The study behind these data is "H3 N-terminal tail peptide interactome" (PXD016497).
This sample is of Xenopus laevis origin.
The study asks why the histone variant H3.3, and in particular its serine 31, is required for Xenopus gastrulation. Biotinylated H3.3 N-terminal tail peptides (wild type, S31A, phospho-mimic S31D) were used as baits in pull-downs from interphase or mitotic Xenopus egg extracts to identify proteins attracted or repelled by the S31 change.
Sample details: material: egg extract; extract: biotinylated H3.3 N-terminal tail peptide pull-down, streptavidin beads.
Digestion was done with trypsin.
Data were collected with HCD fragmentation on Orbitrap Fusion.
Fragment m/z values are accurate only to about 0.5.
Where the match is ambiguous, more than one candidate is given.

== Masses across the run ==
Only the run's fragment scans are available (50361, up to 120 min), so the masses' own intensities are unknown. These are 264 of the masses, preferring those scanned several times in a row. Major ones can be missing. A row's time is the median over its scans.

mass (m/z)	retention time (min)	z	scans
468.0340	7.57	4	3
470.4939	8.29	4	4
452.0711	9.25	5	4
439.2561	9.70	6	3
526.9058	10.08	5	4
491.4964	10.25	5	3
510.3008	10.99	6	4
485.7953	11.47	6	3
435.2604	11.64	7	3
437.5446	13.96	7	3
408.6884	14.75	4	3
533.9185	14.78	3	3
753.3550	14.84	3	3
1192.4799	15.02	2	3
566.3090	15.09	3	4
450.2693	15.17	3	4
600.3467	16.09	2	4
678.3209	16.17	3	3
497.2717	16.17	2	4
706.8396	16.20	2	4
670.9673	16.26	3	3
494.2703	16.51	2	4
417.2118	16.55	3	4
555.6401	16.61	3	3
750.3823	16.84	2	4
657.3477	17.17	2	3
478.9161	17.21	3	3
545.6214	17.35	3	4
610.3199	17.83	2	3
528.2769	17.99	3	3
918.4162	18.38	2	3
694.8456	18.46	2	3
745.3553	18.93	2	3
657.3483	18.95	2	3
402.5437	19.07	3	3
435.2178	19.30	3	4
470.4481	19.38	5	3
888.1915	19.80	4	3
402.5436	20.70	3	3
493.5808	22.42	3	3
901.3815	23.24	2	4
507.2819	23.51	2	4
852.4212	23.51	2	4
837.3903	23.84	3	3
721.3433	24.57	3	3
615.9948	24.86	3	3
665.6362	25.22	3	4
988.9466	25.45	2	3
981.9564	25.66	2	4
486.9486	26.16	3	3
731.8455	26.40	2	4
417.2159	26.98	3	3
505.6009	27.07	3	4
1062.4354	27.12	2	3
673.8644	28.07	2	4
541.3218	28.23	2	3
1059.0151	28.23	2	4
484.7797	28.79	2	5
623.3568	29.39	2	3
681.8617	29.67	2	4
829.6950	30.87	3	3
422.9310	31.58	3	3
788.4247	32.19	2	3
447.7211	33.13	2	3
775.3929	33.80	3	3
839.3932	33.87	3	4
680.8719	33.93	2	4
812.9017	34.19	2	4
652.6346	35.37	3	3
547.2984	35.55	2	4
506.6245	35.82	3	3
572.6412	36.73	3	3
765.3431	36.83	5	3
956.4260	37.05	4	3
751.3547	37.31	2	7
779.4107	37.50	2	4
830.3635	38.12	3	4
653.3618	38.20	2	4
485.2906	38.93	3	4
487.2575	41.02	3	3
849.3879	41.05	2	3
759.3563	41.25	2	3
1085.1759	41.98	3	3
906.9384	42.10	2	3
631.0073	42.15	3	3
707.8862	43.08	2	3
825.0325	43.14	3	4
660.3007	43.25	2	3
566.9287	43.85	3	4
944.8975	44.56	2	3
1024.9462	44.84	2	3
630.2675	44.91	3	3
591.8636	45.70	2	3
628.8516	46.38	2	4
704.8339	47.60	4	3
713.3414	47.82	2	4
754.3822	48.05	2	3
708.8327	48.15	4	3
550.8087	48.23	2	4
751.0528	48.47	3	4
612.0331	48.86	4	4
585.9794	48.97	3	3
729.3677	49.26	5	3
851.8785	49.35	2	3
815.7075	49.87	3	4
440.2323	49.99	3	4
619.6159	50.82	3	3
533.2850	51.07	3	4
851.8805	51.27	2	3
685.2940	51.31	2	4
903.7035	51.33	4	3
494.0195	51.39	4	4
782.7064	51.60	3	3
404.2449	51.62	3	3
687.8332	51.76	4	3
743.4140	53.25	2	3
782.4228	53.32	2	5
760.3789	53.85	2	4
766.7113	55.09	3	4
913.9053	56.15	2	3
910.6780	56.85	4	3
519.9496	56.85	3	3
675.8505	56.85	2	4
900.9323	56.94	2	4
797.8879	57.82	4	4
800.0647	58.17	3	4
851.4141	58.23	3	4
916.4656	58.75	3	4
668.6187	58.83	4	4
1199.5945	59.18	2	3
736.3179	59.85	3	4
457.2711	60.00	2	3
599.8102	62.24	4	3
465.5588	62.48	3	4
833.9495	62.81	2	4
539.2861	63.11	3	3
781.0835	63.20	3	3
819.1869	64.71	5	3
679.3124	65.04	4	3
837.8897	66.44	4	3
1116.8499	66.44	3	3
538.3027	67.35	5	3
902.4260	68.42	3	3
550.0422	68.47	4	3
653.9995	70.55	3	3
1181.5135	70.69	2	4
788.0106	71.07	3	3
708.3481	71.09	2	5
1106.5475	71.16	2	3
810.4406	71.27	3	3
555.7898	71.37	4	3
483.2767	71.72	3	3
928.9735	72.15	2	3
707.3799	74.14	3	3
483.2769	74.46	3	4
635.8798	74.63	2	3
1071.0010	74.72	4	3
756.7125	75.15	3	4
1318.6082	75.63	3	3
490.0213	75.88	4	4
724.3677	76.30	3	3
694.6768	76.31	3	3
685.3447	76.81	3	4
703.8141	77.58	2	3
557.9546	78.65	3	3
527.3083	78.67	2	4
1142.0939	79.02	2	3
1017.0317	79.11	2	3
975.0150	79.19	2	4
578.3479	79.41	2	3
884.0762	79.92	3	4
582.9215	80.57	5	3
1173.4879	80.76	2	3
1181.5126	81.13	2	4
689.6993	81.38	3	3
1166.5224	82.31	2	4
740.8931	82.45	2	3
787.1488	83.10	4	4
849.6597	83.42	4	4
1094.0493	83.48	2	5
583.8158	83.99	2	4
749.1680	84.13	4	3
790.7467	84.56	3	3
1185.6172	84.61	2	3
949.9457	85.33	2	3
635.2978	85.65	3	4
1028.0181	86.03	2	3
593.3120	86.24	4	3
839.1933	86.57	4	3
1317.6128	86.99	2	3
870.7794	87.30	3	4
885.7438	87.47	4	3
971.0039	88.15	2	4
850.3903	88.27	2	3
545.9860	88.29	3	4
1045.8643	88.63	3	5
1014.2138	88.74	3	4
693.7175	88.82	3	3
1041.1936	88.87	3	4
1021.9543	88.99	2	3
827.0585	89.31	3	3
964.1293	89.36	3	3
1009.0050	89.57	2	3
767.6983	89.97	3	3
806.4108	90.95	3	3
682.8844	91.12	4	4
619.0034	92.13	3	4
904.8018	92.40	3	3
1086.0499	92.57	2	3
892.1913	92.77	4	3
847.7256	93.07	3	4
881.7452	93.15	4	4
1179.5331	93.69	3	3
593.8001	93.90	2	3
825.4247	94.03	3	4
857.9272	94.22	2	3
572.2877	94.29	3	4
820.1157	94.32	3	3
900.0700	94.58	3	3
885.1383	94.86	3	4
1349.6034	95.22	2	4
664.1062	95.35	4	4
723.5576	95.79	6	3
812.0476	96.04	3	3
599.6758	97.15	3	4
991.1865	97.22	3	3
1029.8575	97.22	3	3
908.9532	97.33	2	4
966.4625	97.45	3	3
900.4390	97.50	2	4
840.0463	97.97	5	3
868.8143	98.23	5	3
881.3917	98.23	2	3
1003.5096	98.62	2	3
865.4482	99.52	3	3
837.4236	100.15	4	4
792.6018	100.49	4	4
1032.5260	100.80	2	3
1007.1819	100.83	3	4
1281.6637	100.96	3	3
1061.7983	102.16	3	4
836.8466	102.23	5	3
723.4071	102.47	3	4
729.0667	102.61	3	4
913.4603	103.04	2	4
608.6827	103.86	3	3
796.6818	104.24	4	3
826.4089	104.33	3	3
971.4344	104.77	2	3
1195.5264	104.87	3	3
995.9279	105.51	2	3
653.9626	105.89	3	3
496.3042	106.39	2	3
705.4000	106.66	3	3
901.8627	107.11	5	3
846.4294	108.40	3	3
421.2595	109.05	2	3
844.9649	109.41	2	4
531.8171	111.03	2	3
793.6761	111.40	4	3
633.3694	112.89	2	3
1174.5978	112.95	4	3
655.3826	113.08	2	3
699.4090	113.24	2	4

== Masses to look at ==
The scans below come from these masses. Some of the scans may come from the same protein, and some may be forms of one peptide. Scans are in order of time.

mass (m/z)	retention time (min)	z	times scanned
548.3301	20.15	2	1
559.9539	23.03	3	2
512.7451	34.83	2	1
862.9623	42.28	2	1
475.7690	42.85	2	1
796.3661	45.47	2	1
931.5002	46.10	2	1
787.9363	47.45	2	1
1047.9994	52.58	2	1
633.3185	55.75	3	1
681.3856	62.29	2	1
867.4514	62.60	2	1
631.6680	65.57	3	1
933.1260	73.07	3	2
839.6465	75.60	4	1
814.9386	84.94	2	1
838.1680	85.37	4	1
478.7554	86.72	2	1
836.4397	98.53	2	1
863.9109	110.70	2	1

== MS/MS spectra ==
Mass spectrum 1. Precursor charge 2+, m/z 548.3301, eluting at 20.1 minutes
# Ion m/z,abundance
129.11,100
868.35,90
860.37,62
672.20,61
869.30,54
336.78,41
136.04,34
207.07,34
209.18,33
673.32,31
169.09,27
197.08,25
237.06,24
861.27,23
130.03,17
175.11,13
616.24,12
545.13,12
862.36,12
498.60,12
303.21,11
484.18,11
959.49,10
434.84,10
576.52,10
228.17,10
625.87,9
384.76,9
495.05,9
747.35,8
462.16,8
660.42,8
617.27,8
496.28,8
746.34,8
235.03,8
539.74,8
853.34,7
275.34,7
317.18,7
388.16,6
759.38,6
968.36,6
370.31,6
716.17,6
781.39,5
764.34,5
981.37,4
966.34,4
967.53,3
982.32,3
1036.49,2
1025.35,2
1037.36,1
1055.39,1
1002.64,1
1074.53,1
What each peak is: 175.11 is y(1), 462.16 is y(4), 672.20 is y(6), 336.78 is y(6)(2+), 868.35 is y(8), 434.84 is y(8)(2+), 484.18 is y(9)(2+), 228.17 is b(2), 388.16 is y(3)-17, 616.24 is b(6)-18, 764.34 is a(8), 673.32 is y(6) 13C, 869.30 is y(8) 13C
Rank 1: KVPVPIGTER (80%)

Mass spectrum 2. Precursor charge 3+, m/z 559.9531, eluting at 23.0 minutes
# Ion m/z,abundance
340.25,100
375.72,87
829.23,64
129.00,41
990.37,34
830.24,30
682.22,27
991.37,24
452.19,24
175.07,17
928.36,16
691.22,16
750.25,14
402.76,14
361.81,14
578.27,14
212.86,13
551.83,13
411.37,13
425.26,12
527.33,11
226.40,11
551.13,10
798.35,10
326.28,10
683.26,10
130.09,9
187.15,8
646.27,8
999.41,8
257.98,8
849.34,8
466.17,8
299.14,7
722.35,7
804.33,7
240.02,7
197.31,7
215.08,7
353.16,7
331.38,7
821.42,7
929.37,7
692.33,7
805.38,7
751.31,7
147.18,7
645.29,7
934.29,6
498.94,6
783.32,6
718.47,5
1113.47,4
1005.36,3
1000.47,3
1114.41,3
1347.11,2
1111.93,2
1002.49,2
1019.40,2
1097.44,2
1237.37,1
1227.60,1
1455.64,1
What each peak is: 175.07 is y(1), 466.17 is y(3), 682.22 is y(5), 829.23 is y(6), 928.36 is y(7), 999.41 is y(8), 1113.47 is y(9), 452.19 is b(4), 226.40 is b(4)(2+), 340.25 is b(6)(2+), 750.25 is b(7), 375.72 is b(7)(2+), 849.34 is b(8), 425.26 is b(8)(2+), 498.94 is b(9)(2+), 361.81 is b(10)(3+), 578.27 is y(4)-17, 683.26 is y(5) 13C, 751.31 is b(7) 13C, 830.24 is y(6) 13C, 929.37 is y(7) 13C, 1000.47 is y(8) 13C, 1114.41 is y(9) 13C
Rank 1: SRAHLNAVFSEYQR (99%)

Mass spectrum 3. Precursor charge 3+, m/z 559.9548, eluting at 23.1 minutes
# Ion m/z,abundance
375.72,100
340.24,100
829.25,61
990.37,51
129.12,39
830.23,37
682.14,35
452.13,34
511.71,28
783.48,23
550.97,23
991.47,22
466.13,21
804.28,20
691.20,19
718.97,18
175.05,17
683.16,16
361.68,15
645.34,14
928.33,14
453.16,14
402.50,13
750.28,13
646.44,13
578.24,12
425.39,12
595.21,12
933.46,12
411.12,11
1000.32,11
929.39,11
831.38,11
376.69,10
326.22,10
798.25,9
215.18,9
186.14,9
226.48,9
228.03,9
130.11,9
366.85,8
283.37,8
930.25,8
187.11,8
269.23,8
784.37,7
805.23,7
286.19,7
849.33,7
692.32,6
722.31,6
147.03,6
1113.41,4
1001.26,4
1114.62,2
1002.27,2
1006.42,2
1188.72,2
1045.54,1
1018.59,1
The same precursor as scan 2 and at about the same time. The peaks in common include that scan's b(7)(2+), b(8), b(8)(2+), y(1), y(3), y(6), y(7) and y(9).
What each peak is: 175.05 is y(1), 466.13 is y(3), 595.21 is y(4), 829.25 is y(6), 928.33 is y(7), 1113.41 is y(9), 452.13 is b(4), 226.48 is b(4)(2+), 340.24 is b(6)(2+), 750.28 is b(7), 375.72 is b(7)(2+), 849.33 is b(8), 425.39 is b(8)(2+), 286.19 is y(2)-17, 578.24 is y(4)-17, 722.31 is a(7), 682.14 is y(5) or y(11)(2+), 453.16 is b(4) 13C, 830.23 is y(6) 13C
Rank 1: SRAHLNAVFSEYQR (99%)

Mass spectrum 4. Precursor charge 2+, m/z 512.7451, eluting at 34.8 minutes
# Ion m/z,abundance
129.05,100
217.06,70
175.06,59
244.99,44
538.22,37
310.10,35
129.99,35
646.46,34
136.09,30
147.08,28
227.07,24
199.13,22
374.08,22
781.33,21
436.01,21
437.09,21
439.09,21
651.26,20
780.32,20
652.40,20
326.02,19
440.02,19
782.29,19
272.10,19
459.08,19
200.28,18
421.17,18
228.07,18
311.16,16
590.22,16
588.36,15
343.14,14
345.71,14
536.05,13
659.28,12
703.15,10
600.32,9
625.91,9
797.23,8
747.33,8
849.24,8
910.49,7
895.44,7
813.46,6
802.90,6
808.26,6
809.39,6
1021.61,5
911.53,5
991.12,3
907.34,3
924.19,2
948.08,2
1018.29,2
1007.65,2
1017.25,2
What each peak is: 147.08 is y(1), 310.10 is y(2), 439.09 is y(3), 538.22 is y(4), 651.26 is y(5), 780.32 is y(6), 244.99 is b(2), 374.08 is b(3), 129.05 is y(1)-18, 421.17 is y(3)-18, 227.07 is b(2)-18, 217.06 is a(2), 136.09 is imm(Y)
Rank 1: DEELVEYK (98%)

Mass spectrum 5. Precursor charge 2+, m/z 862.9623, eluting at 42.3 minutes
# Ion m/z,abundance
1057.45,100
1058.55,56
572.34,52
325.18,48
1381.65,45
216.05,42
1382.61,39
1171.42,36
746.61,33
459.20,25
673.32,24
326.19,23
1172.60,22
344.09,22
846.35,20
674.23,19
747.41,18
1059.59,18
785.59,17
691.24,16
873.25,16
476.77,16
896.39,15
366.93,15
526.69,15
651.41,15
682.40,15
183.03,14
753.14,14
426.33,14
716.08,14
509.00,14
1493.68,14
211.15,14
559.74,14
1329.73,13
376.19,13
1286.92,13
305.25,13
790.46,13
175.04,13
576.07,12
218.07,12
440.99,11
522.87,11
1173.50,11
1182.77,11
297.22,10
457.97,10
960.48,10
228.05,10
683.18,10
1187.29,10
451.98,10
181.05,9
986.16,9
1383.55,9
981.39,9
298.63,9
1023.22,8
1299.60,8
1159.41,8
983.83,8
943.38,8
What each peak is: 218.07 is y(2), 376.19 is y(4), 572.34 is y(6), 673.32 is y(7), 960.48 is y(10), 1057.45 is y(11), 1171.42 is y(12), 1381.65 is y(14), 691.24 is y(14)(2+), 216.05 is b(2), 344.09 is b(3), 440.99 is b(4), 943.38 is y(10)-17, 1058.55 is y(11) 13C, 1172.60 is y(12) 13C, 1382.61 is y(14) 13C
Rank 1: SQQPLNPSTVTPVASAK (99%)

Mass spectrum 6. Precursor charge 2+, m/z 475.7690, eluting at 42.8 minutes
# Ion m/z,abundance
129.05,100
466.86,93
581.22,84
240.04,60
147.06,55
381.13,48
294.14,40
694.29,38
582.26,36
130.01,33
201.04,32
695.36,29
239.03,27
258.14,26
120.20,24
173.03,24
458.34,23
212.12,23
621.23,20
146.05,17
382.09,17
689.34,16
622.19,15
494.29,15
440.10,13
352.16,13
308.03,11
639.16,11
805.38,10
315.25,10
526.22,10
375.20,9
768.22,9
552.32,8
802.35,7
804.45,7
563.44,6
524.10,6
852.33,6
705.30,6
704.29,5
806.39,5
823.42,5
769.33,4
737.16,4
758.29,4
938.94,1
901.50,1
What each peak is: 147.06 is y(1), 294.14 is y(2), 381.13 is y(3), 494.29 is y(4), 581.22 is y(5), 694.29 is y(6), 129.05 is y(1)-18, 805.38 is y(7)-17, 239.03 is b(2)-18, 240.04 is b(2)-17, 352.16 is b(3)-18, 440.10 is b(4)-17, 552.32 is b(5)-18, 466.86 is parent-18(2+), 382.09 is y(3) 13C, 582.26 is y(5) 13C, 806.39 is y(7)-17 13C
Rank 1: QQISLSFK (99%)

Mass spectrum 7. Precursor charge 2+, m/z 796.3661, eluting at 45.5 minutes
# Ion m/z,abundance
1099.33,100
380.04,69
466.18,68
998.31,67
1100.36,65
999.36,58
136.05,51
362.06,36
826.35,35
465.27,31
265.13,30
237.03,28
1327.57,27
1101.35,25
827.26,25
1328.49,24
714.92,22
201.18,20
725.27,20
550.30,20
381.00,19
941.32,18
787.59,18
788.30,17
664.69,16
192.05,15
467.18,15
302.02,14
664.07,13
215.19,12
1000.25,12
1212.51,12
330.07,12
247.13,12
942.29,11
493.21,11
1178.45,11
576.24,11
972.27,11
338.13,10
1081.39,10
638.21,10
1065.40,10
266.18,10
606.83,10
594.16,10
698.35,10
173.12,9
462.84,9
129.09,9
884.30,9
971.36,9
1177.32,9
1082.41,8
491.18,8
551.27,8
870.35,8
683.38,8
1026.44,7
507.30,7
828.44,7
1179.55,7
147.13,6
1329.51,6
What each peak is: 147.13 is y(1), 466.18 is y(3), 638.21 is y(5), 725.27 is y(6), 826.35 is y(7), 941.32 is y(8), 998.31 is y(9), 1099.33 is y(10), 550.30 is y(10)(2+), 1212.51 is y(11), 606.83 is y(11)(2+), 1327.57 is y(12), 664.69 is y(12)(2+), 714.92 is y(13)(2+), 265.13 is b(2), 380.04 is b(3), 493.21 is b(4), 594.16 is b(5), 129.09 is y(1)-18, 1081.39 is y(10)-18, 362.06 is b(3)-18, 576.24 is b(5)-18, 237.03 is a(2), 787.59 is parent-18(2+), 381.00 is b(3) 13C, 467.18 is y(3) 13C, 942.29 is y(8) 13C, 1100.36 is y(10) 13C, 1328.49 is y(12) 13C
Rank 1: YTDITGDTSGDYRK (99%)

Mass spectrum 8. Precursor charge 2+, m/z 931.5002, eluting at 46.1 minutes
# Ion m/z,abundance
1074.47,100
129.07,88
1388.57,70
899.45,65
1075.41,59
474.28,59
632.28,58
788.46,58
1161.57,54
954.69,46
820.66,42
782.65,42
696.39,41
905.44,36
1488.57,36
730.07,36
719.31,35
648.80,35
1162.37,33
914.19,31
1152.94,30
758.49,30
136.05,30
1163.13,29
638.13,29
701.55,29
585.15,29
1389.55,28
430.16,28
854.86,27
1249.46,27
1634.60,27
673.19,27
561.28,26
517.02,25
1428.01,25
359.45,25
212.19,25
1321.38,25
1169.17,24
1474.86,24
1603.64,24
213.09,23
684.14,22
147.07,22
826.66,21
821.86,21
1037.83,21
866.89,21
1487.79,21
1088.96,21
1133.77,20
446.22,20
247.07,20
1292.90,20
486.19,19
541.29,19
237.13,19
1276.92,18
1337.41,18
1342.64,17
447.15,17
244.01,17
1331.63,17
What each peak is: 147.07 is y(1), 1074.47 is y(9), 1161.57 is y(10), 638.13 is y(11)(2+), 1331.63 is y(12), 1388.57 is y(13), 1487.79 is y(14), 474.28 is b(4), 701.55 is b(7), 788.46 is b(8), 1474.86 is b(14), 129.07 is y(1)-18, 446.22 is a(4), 1075.41 is y(9) 13C, 1389.55 is y(13) 13C
Rank 1: KVFVGGLSPETTEEQIK (99%)

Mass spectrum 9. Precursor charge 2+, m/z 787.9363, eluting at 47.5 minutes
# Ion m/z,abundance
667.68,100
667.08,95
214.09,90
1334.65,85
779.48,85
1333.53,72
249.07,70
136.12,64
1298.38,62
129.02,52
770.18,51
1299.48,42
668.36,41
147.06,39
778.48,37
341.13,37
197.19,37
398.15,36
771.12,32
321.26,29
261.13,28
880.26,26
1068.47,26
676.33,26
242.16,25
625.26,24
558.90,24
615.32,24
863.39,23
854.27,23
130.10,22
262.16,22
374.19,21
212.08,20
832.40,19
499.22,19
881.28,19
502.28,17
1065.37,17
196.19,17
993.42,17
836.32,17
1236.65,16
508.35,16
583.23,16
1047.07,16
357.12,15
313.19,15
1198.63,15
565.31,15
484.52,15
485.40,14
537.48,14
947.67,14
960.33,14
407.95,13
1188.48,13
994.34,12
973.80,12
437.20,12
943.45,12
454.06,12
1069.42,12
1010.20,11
What each peak is: 147.06 is y(1), 374.19 is y(3), 502.28 is y(4), 615.32 is y(5), 880.26 is y(7), 993.42 is y(8), 1236.65 is y(10), 1333.53 is y(11), 667.68 is y(11)(2+), 960.33 is b(8), 129.02 is y(1)-18, 357.12 is y(3)-17, 863.39 is y(7)-17, 321.26 is b(3)-18, 565.31 is b(5)-17, 943.45 is b(8)-17, 214.09 is a(2), 242.16 is b(2) or y(2)-18, 778.48 is parent-18(2+), 881.28 is y(7) 13C, 994.34 is y(8) 13C
Rank 1: QLPNELQHLQNLK (99%)

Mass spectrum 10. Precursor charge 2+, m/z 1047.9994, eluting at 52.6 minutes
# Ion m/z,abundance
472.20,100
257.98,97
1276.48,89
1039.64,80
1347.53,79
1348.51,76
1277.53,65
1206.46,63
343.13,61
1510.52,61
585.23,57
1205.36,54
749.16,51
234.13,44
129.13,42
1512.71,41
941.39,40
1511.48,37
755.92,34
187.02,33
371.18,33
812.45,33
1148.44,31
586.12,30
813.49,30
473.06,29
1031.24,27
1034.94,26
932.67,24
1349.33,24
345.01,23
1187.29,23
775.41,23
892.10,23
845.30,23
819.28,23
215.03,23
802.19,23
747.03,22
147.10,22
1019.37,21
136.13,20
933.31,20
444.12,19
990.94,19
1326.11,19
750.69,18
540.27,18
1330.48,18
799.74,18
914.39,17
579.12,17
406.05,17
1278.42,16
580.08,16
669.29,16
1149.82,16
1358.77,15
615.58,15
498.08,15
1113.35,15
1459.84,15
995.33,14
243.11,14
What each peak is: 147.10 is y(1), 234.13 is y(2), 579.12 is y(5), 749.16 is y(7), 1019.37 is y(9), 1148.44 is y(10), 1205.36 is y(11), 1276.48 is y(12), 1347.53 is y(13), 1510.52 is y(14), 755.92 is y(14)(2+), 812.45 is y(15)(2+), 941.39 is y(17)(2+), 215.03 is b(2), 343.13 is b(3), 472.20 is b(4), 585.23 is b(5), 819.28 is b(7), 1459.84 is b(13), 129.13 is y(1)-18, 345.01 is y(3)-18, 1330.48 is y(13)-17, 802.19 is b(7)-17, 187.02 is a(2), 444.12 is a(4), 136.13 is imm(Y), 473.06 is b(4) 13C, 1277.53 is y(12) 13C, 1348.51 is y(13) 13C, 1511.48 is y(14) 13C
Rank 1: DVQELYAAGENRLGTDESK (99%)

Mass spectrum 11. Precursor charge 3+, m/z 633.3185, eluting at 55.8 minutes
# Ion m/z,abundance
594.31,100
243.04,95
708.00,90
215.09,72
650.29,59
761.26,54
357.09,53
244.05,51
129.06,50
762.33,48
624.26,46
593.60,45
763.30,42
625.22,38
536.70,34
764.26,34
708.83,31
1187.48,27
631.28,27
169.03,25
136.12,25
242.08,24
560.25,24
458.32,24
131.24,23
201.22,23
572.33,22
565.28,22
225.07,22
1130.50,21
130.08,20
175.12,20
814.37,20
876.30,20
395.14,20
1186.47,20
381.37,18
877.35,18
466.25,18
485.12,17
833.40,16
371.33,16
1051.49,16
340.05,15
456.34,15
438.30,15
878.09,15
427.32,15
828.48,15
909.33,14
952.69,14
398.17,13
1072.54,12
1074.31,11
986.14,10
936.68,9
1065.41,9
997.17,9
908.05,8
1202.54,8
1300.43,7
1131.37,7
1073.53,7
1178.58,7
What each peak is: 175.12 is y(1), 395.14 is y(3), 466.25 is y(4), 624.26 is y(6), 761.26 is y(7), 381.37 is y(7)(2+), 876.30 is y(8), 1072.54 is y(10), 536.70 is y(10)(2+), 565.28 is y(11)(2+), 1186.47 is y(12), 593.60 is y(12)(2+), 650.29 is y(13)(2+), 708.00 is y(14)(2+), 828.48 is y(16)(2+), 243.04 is b(2), 225.07 is b(2)-18, 560.25 is b(11)-18(2+), 215.09 is a(2), 136.12 is imm(Y), 1073.53 is y(10) 13C
Rank 1: LELQDIGGPVDHGTAYGR (98%)

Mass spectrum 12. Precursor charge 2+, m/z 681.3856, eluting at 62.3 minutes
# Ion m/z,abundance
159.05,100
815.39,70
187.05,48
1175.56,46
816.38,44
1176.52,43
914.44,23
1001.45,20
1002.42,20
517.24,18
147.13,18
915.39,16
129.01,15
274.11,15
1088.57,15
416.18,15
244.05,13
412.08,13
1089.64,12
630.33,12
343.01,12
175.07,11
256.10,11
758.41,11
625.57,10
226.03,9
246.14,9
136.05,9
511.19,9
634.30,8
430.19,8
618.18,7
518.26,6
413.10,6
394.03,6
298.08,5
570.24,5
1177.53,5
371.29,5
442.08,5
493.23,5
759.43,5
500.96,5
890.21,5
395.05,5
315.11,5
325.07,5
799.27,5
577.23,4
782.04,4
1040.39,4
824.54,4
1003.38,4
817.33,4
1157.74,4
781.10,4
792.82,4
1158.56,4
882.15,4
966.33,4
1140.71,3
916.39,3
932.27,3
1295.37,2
What each peak is: 147.13 is y(1), 246.14 is y(2), 416.18 is y(4), 517.24 is y(5), 630.33 is y(6), 758.41 is y(7), 815.39 is y(8), 914.44 is y(9), 1001.45 is y(10), 1088.57 is y(11), 1175.56 is y(12), 187.05 is b(2), 274.11 is b(3), 1003.38 is b(11), 129.01 is y(1)-18, 256.10 is b(3)-18, 343.01 is b(4)-18, 430.19 is b(5)-18, 159.05 is a(2), 518.26 is y(5) 13C, 759.43 is y(7) 13C, 816.38 is y(8) 13C, 915.39 is y(9) 13C, 1089.64 is y(11) 13C, 1176.52 is y(12) 13C
Rank 1: SVSSSVGQLTGLVK (99%)

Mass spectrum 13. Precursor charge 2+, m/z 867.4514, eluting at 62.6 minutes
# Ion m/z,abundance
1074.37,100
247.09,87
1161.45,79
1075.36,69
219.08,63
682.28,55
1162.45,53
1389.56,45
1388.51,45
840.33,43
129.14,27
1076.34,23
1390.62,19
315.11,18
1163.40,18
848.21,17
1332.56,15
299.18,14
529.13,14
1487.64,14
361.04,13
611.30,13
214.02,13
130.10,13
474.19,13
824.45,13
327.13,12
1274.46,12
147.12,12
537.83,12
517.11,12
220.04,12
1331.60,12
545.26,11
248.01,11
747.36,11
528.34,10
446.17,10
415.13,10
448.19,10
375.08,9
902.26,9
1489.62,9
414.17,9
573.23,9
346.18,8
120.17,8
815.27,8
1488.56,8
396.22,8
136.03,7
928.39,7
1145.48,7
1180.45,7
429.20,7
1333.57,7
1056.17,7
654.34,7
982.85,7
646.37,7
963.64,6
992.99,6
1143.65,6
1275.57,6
Compared with scan 8, the neutral mass is about 128.10 Da lighter. The peaks in common include that scan's y(1), y(9), y(10), y(12), y(13) and y(14). Shifted by that mass: scan 8's b(4) to 346.18 (b(3) here), b(7) to 573.23 (b(6) here).
What each peak is: 147.12 is y(1), 517.11 is y(4), 646.37 is y(5), 747.36 is y(6), 848.21 is y(7), 1074.37 is y(9), 537.83 is y(9)(2+), 1161.45 is y(10), 1274.46 is y(11), 1331.60 is y(12), 1388.51 is y(13), 1487.64 is y(14), 247.09 is b(2), 346.18 is b(3), 573.23 is b(6), 219.08 is a(2), 375.08 is a(4), 545.26 is a(6), 1075.36 is y(9) 13C, 1162.45 is y(10) 13C, 1275.57 is y(11) 13C, 1389.56 is y(13) 13C, 1488.56 is y(14) 13C
Rank 1: VFVGGLSPETTEEQIK (99%)

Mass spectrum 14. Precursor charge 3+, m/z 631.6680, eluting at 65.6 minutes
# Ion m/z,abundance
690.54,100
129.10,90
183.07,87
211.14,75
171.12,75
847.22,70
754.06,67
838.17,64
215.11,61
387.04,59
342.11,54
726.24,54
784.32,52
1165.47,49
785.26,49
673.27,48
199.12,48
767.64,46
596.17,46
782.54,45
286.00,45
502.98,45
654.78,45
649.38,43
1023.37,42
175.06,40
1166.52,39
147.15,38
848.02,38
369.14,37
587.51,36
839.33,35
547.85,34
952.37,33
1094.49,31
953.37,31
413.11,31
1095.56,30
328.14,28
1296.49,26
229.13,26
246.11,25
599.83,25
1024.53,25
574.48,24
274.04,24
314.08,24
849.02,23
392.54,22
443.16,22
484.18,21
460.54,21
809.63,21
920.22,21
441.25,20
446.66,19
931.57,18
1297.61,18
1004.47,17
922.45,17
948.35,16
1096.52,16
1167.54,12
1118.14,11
What each peak is: 147.15 is y(1), 246.11 is y(2), 952.37 is y(9), 1023.37 is y(10), 1094.49 is y(11), 547.85 is y(11)(2+), 1165.47 is y(12), 1296.49 is y(13), 754.06 is y(15)(2+), 502.98 is y(15)(3+), 286.00 is b(3), 387.04 is b(4), 484.18 is b(5), 767.64 is b(16)(2+), 342.11 is y(10)(3+) or y(3)-17, 574.48 is y(17)(3+) or y(12)-18(2+), 1024.53 is y(10) 13C, 1166.52 is y(12) 13C, 1297.61 is y(13) 13C
Rank 1: GDITPLMAAANGGHVEIVK (99%)

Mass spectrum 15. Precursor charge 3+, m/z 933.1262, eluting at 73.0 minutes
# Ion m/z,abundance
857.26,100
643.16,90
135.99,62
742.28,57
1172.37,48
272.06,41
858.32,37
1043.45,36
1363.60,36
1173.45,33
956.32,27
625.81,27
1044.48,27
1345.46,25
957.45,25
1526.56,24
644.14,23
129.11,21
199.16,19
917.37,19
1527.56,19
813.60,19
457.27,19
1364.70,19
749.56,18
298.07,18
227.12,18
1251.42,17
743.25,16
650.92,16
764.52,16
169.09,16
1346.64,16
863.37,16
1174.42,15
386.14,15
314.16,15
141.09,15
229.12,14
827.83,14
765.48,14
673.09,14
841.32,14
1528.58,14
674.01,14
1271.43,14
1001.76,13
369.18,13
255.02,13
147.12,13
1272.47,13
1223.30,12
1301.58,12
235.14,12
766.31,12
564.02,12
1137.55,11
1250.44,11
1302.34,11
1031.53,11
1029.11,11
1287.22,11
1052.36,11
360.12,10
What each peak is: 272.06 is y(2), 386.14 is y(3), 457.27 is y(4), 229.12 is y(4)(2+), 643.16 is y(6), 742.28 is y(7), 857.26 is y(8), 956.32 is y(9), 1043.45 is y(10), 1172.37 is y(11), 1271.43 is y(12), 227.12 is b(2), 314.16 is b(3), 1250.44 is b(12), 625.81 is b(12)(2+), 1363.60 is b(13), 1526.56 is b(14), 813.60 is b(15)(2+), 255.02 is y(2)-17, 135.99 is imm(Y), 644.14 is y(6) 13C, 743.25 is y(7) 13C, 858.32 is y(8) 13C, 1044.48 is y(10) 13C, 1173.45 is y(11) 13C, 1272.47 is y(12) 13C, 1364.70 is b(13) 13C, 1527.56 is b(14) 13C
Rank 1: ILSVSQHPDADSLYVESVDVGEANPR (99%)

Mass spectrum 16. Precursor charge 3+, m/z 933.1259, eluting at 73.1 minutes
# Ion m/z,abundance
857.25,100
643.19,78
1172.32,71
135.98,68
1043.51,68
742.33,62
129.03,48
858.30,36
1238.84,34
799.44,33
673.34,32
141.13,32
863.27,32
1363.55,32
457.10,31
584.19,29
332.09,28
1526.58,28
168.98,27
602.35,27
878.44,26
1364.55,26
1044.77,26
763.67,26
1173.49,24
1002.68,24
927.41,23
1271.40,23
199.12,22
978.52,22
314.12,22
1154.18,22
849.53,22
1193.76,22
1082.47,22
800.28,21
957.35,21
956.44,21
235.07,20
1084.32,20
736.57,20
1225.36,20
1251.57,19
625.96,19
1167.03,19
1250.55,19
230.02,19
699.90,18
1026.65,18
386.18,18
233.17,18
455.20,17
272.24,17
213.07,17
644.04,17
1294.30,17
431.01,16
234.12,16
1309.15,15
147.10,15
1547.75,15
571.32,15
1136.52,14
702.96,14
Same precursor as scan 15 and at about the same time. Shared peaks include that scan's y(4), y(6), y(7), y(8), y(9), y(10), y(11) and y(12).
What each peak is: 386.18 is y(3), 457.10 is y(4), 643.19 is y(6), 742.33 is y(7), 857.25 is y(8), 956.44 is y(9), 1043.51 is y(10), 1172.32 is y(11), 1271.40 is y(12), 1547.75 is y(14), 314.12 is b(3), 1250.55 is b(12), 625.96 is b(12)(2+), 1363.55 is b(13), 1526.58 is b(14), 763.67 is b(14)(2+), 673.34 is b(13)-18(2+), 199.12 is a(2), 135.98 is imm(Y), 644.04 is y(6) 13C, 858.30 is y(8) 13C, 1173.49 is y(11) 13C, 1364.55 is b(13) 13C
Rank 1: ILSVSQHPDADSLYVESVDVGEANPR (99%)

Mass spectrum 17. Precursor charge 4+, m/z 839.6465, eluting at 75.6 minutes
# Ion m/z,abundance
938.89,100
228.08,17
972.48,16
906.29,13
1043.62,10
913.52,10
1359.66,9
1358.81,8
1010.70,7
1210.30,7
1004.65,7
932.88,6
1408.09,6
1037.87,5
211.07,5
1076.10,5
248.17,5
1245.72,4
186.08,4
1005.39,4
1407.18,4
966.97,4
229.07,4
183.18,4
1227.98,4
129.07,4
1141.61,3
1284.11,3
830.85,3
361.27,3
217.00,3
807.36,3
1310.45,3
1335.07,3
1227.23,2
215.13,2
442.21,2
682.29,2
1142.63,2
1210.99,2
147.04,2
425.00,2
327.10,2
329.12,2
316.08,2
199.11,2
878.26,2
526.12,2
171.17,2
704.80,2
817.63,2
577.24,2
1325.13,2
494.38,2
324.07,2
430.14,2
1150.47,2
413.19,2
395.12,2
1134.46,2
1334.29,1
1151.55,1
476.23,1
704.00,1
What each peak is: 147.04 is y(1), 248.17 is y(2), 361.27 is y(3), 913.52 is y(15)(2+), 1141.61 is y(19)(2+), 1210.30 is y(20)(2+), 1245.72 is y(21)(2+), 1358.81 is y(23)(2+), 906.29 is y(23)(3+), 1407.18 is y(24)(2+), 938.89 is y(24)(3+), 972.48 is y(25)(3+), 1010.70 is y(26)(3+), 1043.62 is y(27)(3+), 228.08 is b(2), 327.10 is b(3), 442.21 is b(4), 129.07 is y(1)-18, 211.07 is b(2)-17
Rank 1: INVDTPPEAHQNVDFGGSDRWWEQTDLTK (99%)

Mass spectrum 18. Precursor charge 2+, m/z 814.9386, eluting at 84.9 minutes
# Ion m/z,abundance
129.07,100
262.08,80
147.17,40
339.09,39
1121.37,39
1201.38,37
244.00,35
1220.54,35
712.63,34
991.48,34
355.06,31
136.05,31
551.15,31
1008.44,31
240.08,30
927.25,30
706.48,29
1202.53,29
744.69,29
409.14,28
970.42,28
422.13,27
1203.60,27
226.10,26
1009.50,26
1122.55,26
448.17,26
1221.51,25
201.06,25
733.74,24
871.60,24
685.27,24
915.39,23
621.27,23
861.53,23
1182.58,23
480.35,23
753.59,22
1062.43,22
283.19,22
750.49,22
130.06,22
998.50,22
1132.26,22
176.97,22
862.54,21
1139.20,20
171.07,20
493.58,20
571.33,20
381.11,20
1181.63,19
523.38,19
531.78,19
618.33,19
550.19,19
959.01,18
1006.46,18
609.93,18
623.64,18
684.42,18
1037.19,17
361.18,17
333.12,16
What each peak is: 147.17 is y(1), 361.18 is y(3), 448.17 is y(4), 618.33 is y(6), 861.53 is y(8), 1008.44 is y(9), 1121.37 is y(10), 1220.54 is y(11), 409.14 is b(4), 621.27 is b(6), 1181.63 is b(11), 129.07 is y(1)-18, 991.48 is y(9)-17, 176.97 is a(2), 381.11 is a(4), 262.08 is y(2) or b(3), 684.42 is y(12)(2+) or b(13)(2+), 1122.55 is y(10) 13C, 1221.51 is y(11) 13C
Rank 1: GFGFVLFKDAVSVDK (99%)

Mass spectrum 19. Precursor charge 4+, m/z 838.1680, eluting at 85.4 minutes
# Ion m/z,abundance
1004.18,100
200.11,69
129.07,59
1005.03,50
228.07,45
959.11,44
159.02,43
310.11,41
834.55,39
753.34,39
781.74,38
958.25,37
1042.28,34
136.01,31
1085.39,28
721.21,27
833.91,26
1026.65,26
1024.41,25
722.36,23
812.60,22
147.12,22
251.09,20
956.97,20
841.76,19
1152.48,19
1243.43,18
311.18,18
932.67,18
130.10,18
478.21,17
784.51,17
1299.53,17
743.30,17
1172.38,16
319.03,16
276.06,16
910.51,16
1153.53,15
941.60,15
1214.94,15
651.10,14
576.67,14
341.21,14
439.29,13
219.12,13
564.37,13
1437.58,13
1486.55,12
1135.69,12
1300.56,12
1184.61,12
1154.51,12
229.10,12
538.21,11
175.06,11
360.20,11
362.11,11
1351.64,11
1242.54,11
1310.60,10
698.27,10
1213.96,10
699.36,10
Against scan 4, the neutral mass is about 2325.17 Da heavier. The peaks in common include scan 4's y(1), y(2), y(3), y(4) and y(5).
What each peak is: 147.12 is y(1), 310.11 is y(2), 439.29 is y(3), 538.21 is y(4), 651.10 is y(5), 1024.41 is y(8), 1152.48 is y(9), 576.67 is y(9)(2+), 1299.53 is y(10), 743.30 is y(11)(2+), 956.97 is y(15)(2+), 1213.96 is y(20)(2+), 958.25 is y(25)(3+), 1004.18 is y(26)(3+), 228.07 is b(2), 341.21 is b(3), 478.21 is b(4), 1310.60 is b(13), 784.51 is b(15)(2+), 129.07 is y(1)-18, 200.11 is a(2), 833.91 is parent-18(4+), 136.01 is imm(Y), 159.02 is imm(W), 1153.53 is y(9) 13C, 1300.56 is y(10) 13C
Rank 1: NIIHGSDSVDSANKEIALWFKDEELVEYK (99%)

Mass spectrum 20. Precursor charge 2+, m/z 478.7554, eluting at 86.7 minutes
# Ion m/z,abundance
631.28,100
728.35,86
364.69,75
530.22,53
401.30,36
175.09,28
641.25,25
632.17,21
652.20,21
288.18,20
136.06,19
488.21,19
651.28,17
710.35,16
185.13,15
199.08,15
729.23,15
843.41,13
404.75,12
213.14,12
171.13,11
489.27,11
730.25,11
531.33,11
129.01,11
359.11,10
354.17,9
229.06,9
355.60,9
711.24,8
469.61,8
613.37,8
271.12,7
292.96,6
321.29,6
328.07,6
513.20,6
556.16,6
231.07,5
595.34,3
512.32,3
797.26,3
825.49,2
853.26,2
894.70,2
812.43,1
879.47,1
What each peak is: 175.09 is y(1), 288.18 is y(2), 401.30 is y(3), 530.22 is y(4), 631.28 is y(5), 728.35 is y(6), 364.69 is y(6)(2+), 843.41 is y(7), 229.06 is b(2), 556.16 is b(5), 271.12 is y(2)-17, 512.32 is y(4)-18, 513.20 is y(4)-17, 613.37 is y(5)-18, 710.35 is y(6)-18, 825.49 is y(7)-18, 651.28 is b(6)-18, 641.25 is a(6), 469.61 is parent-18(2+), 531.33 is y(4) 13C, 632.17 is y(5) 13C, 711.24 is y(6)-18 13C, 729.23 is y(6) 13C
Rank 1: [Acetyl]-ADPTELLR (99%)

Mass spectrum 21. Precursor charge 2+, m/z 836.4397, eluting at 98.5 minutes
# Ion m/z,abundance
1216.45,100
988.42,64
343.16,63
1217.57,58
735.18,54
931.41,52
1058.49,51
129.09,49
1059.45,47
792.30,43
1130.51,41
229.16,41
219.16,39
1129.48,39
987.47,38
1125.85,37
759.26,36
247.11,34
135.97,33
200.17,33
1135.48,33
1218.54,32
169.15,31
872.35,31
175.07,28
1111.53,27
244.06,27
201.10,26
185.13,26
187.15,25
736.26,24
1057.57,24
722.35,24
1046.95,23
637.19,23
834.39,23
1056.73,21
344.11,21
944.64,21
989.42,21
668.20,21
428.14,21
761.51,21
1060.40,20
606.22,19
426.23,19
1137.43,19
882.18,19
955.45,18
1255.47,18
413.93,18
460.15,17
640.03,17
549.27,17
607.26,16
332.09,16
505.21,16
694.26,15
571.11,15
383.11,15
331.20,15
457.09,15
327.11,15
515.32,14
What each peak is: 175.07 is y(1), 460.15 is y(3), 759.26 is y(6), 872.35 is y(7), 987.47 is y(8), 1058.49 is y(9), 1129.48 is y(10), 1216.45 is y(11), 722.35 is y(13)(2+), 229.16 is b(2), 343.16 is b(3), 1111.53 is y(10)-18, 668.20 is b(7)-17, 428.14 is a(4), 515.32 is a(5), 1217.57 is y(11) 13C
Rank 1: VENISAADIAEVVWR (99%)

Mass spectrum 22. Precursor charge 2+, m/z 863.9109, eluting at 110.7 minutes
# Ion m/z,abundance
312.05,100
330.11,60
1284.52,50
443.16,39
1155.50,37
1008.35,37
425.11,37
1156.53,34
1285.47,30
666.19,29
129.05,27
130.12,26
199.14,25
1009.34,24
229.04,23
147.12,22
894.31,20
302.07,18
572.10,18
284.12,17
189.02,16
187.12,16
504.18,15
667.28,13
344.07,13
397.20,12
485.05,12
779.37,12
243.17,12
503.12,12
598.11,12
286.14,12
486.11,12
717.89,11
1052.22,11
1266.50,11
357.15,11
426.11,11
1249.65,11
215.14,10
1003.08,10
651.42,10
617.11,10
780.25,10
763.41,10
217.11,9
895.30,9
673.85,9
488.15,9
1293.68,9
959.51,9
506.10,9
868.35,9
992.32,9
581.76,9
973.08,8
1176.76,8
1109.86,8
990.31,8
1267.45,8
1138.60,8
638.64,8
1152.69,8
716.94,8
What each peak is: 147.12 is y(1), 503.12 is y(4), 666.19 is y(5), 779.37 is y(6), 894.31 is y(7), 1008.35 is y(8), 1155.50 is y(9), 1284.52 is y(10), 229.04 is b(2), 330.11 is b(3), 443.16 is b(4), 572.10 is b(5), 129.05 is y(1)-18, 357.15 is y(3)-18, 1138.60 is y(9)-17, 1266.50 is y(10)-18, 312.05 is b(3)-18, 425.11 is b(4)-18, 302.07 is a(3), 426.11 is b(4)-18 13C, 667.28 is y(5) 13C, 895.30 is y(7) 13C, 1009.34 is y(8) 13C, 1267.45 is y(10)-18 13C, 1285.47 is y(10) 13C
Rank 1: [Acetyl]-ADTLEFNDIYQEVK (99%)

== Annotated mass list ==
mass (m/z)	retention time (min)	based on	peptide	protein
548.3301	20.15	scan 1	KVPVPIGTER (uncertain)	Ankyrin repeat domain-containing protein 17 (A0A8J1M1Q9), if the peptide is right
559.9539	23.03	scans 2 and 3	SRAHLNAVFSEYQR	anxa11.S
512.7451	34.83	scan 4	DEELVEYK	Nucleoside diphosphate kinase A2 (P70011)
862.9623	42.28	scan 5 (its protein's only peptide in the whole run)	SQQPLNPSTVTPVASAK	scyl2.L (rests on one peptide)
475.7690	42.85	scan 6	QQISLSFK	anxa11.S
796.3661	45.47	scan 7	YTDITGDTSGDYRK	anxa11.S
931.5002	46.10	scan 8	KVFVGGLSPETTEEQIK	hnrnpdl-a (or a close relative)
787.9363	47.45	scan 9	QLPNELQHLQNLK	lrrc40
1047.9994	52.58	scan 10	DVQELYAAGENRLGTDESK	anxa11.S
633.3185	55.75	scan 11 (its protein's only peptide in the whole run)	LELQDIGGPVDHGTAYGR	glod4.L (rests on one peptide)
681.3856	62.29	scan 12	SVSSSVGQLTGLVK	lrrc40
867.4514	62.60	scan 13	VFVGGLSPETTEEQIK	hnrnpdl-a (or a close relative)
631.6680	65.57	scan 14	GDITPLMAAANGGHVEIVK	Ankyrin repeat domain-containing protein 17 (A0A8J1M1Q9)
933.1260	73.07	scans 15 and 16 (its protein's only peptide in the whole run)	ILSVSQHPDADSLYVESVDVGEANPR	yars1 (rests on one peptide)
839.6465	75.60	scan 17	INVDTPPEAHQNVDFGGSDRWWEQTDLTK	lrrc40
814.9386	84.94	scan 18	GFGFVLFKDAVSVDK	hnrnpdl-a (or a close relative)
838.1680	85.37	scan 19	NIIHGSDSVDSANKEIALWFKDEELVEYK	Nucleoside diphosphate kinase A2 (P70011)
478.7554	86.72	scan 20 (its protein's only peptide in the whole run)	[Acetyl]-ADPTELLR	Protein farnesyltransferase subunit beta (A0A974H4Q4) (rests on one peptide)
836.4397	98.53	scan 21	VENISAADIAEVVWR	ssrp1
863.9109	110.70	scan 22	[Acetyl]-ADTLEFNDIYQEVK	ssrp1

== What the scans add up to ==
- Scans 2, 3, 6, 7 and 10: 4 peptides of Annexin (anxa11.S, Q641H0). These scans cover residues 233-240, 357-375, 384-397 and 479-492 of its 502 residues.
- Scans 4 and 19: 2 peptides of Nucleoside diphosphate kinase A2 (P70011). These scans cover residues 116-144 of its 154 residues.
- Scans 8, 13 and 18: 3 peptides of Heterogeneous nuclear ribonucleoprotein D-like-A (hnrnpdl-a, Q7ZX83). These scans cover residues 68-82 and 112-128 of its 293 residues. Each could also come from a close relative.
- Scans 9, 12 and 17: 3 peptides of Leucine-rich repeat-containing protein 40 (lrrc40, Q6GPJ5). These scans cover residues 58-86, 142-154 and 188-201 of its 605 residues.
- Scans 21 and 22: 2 peptides of FACT complex subunit SSRP1 (ssrp1, Q9W602). These scans cover residues 2-15 and 40-54 of its 693 residues.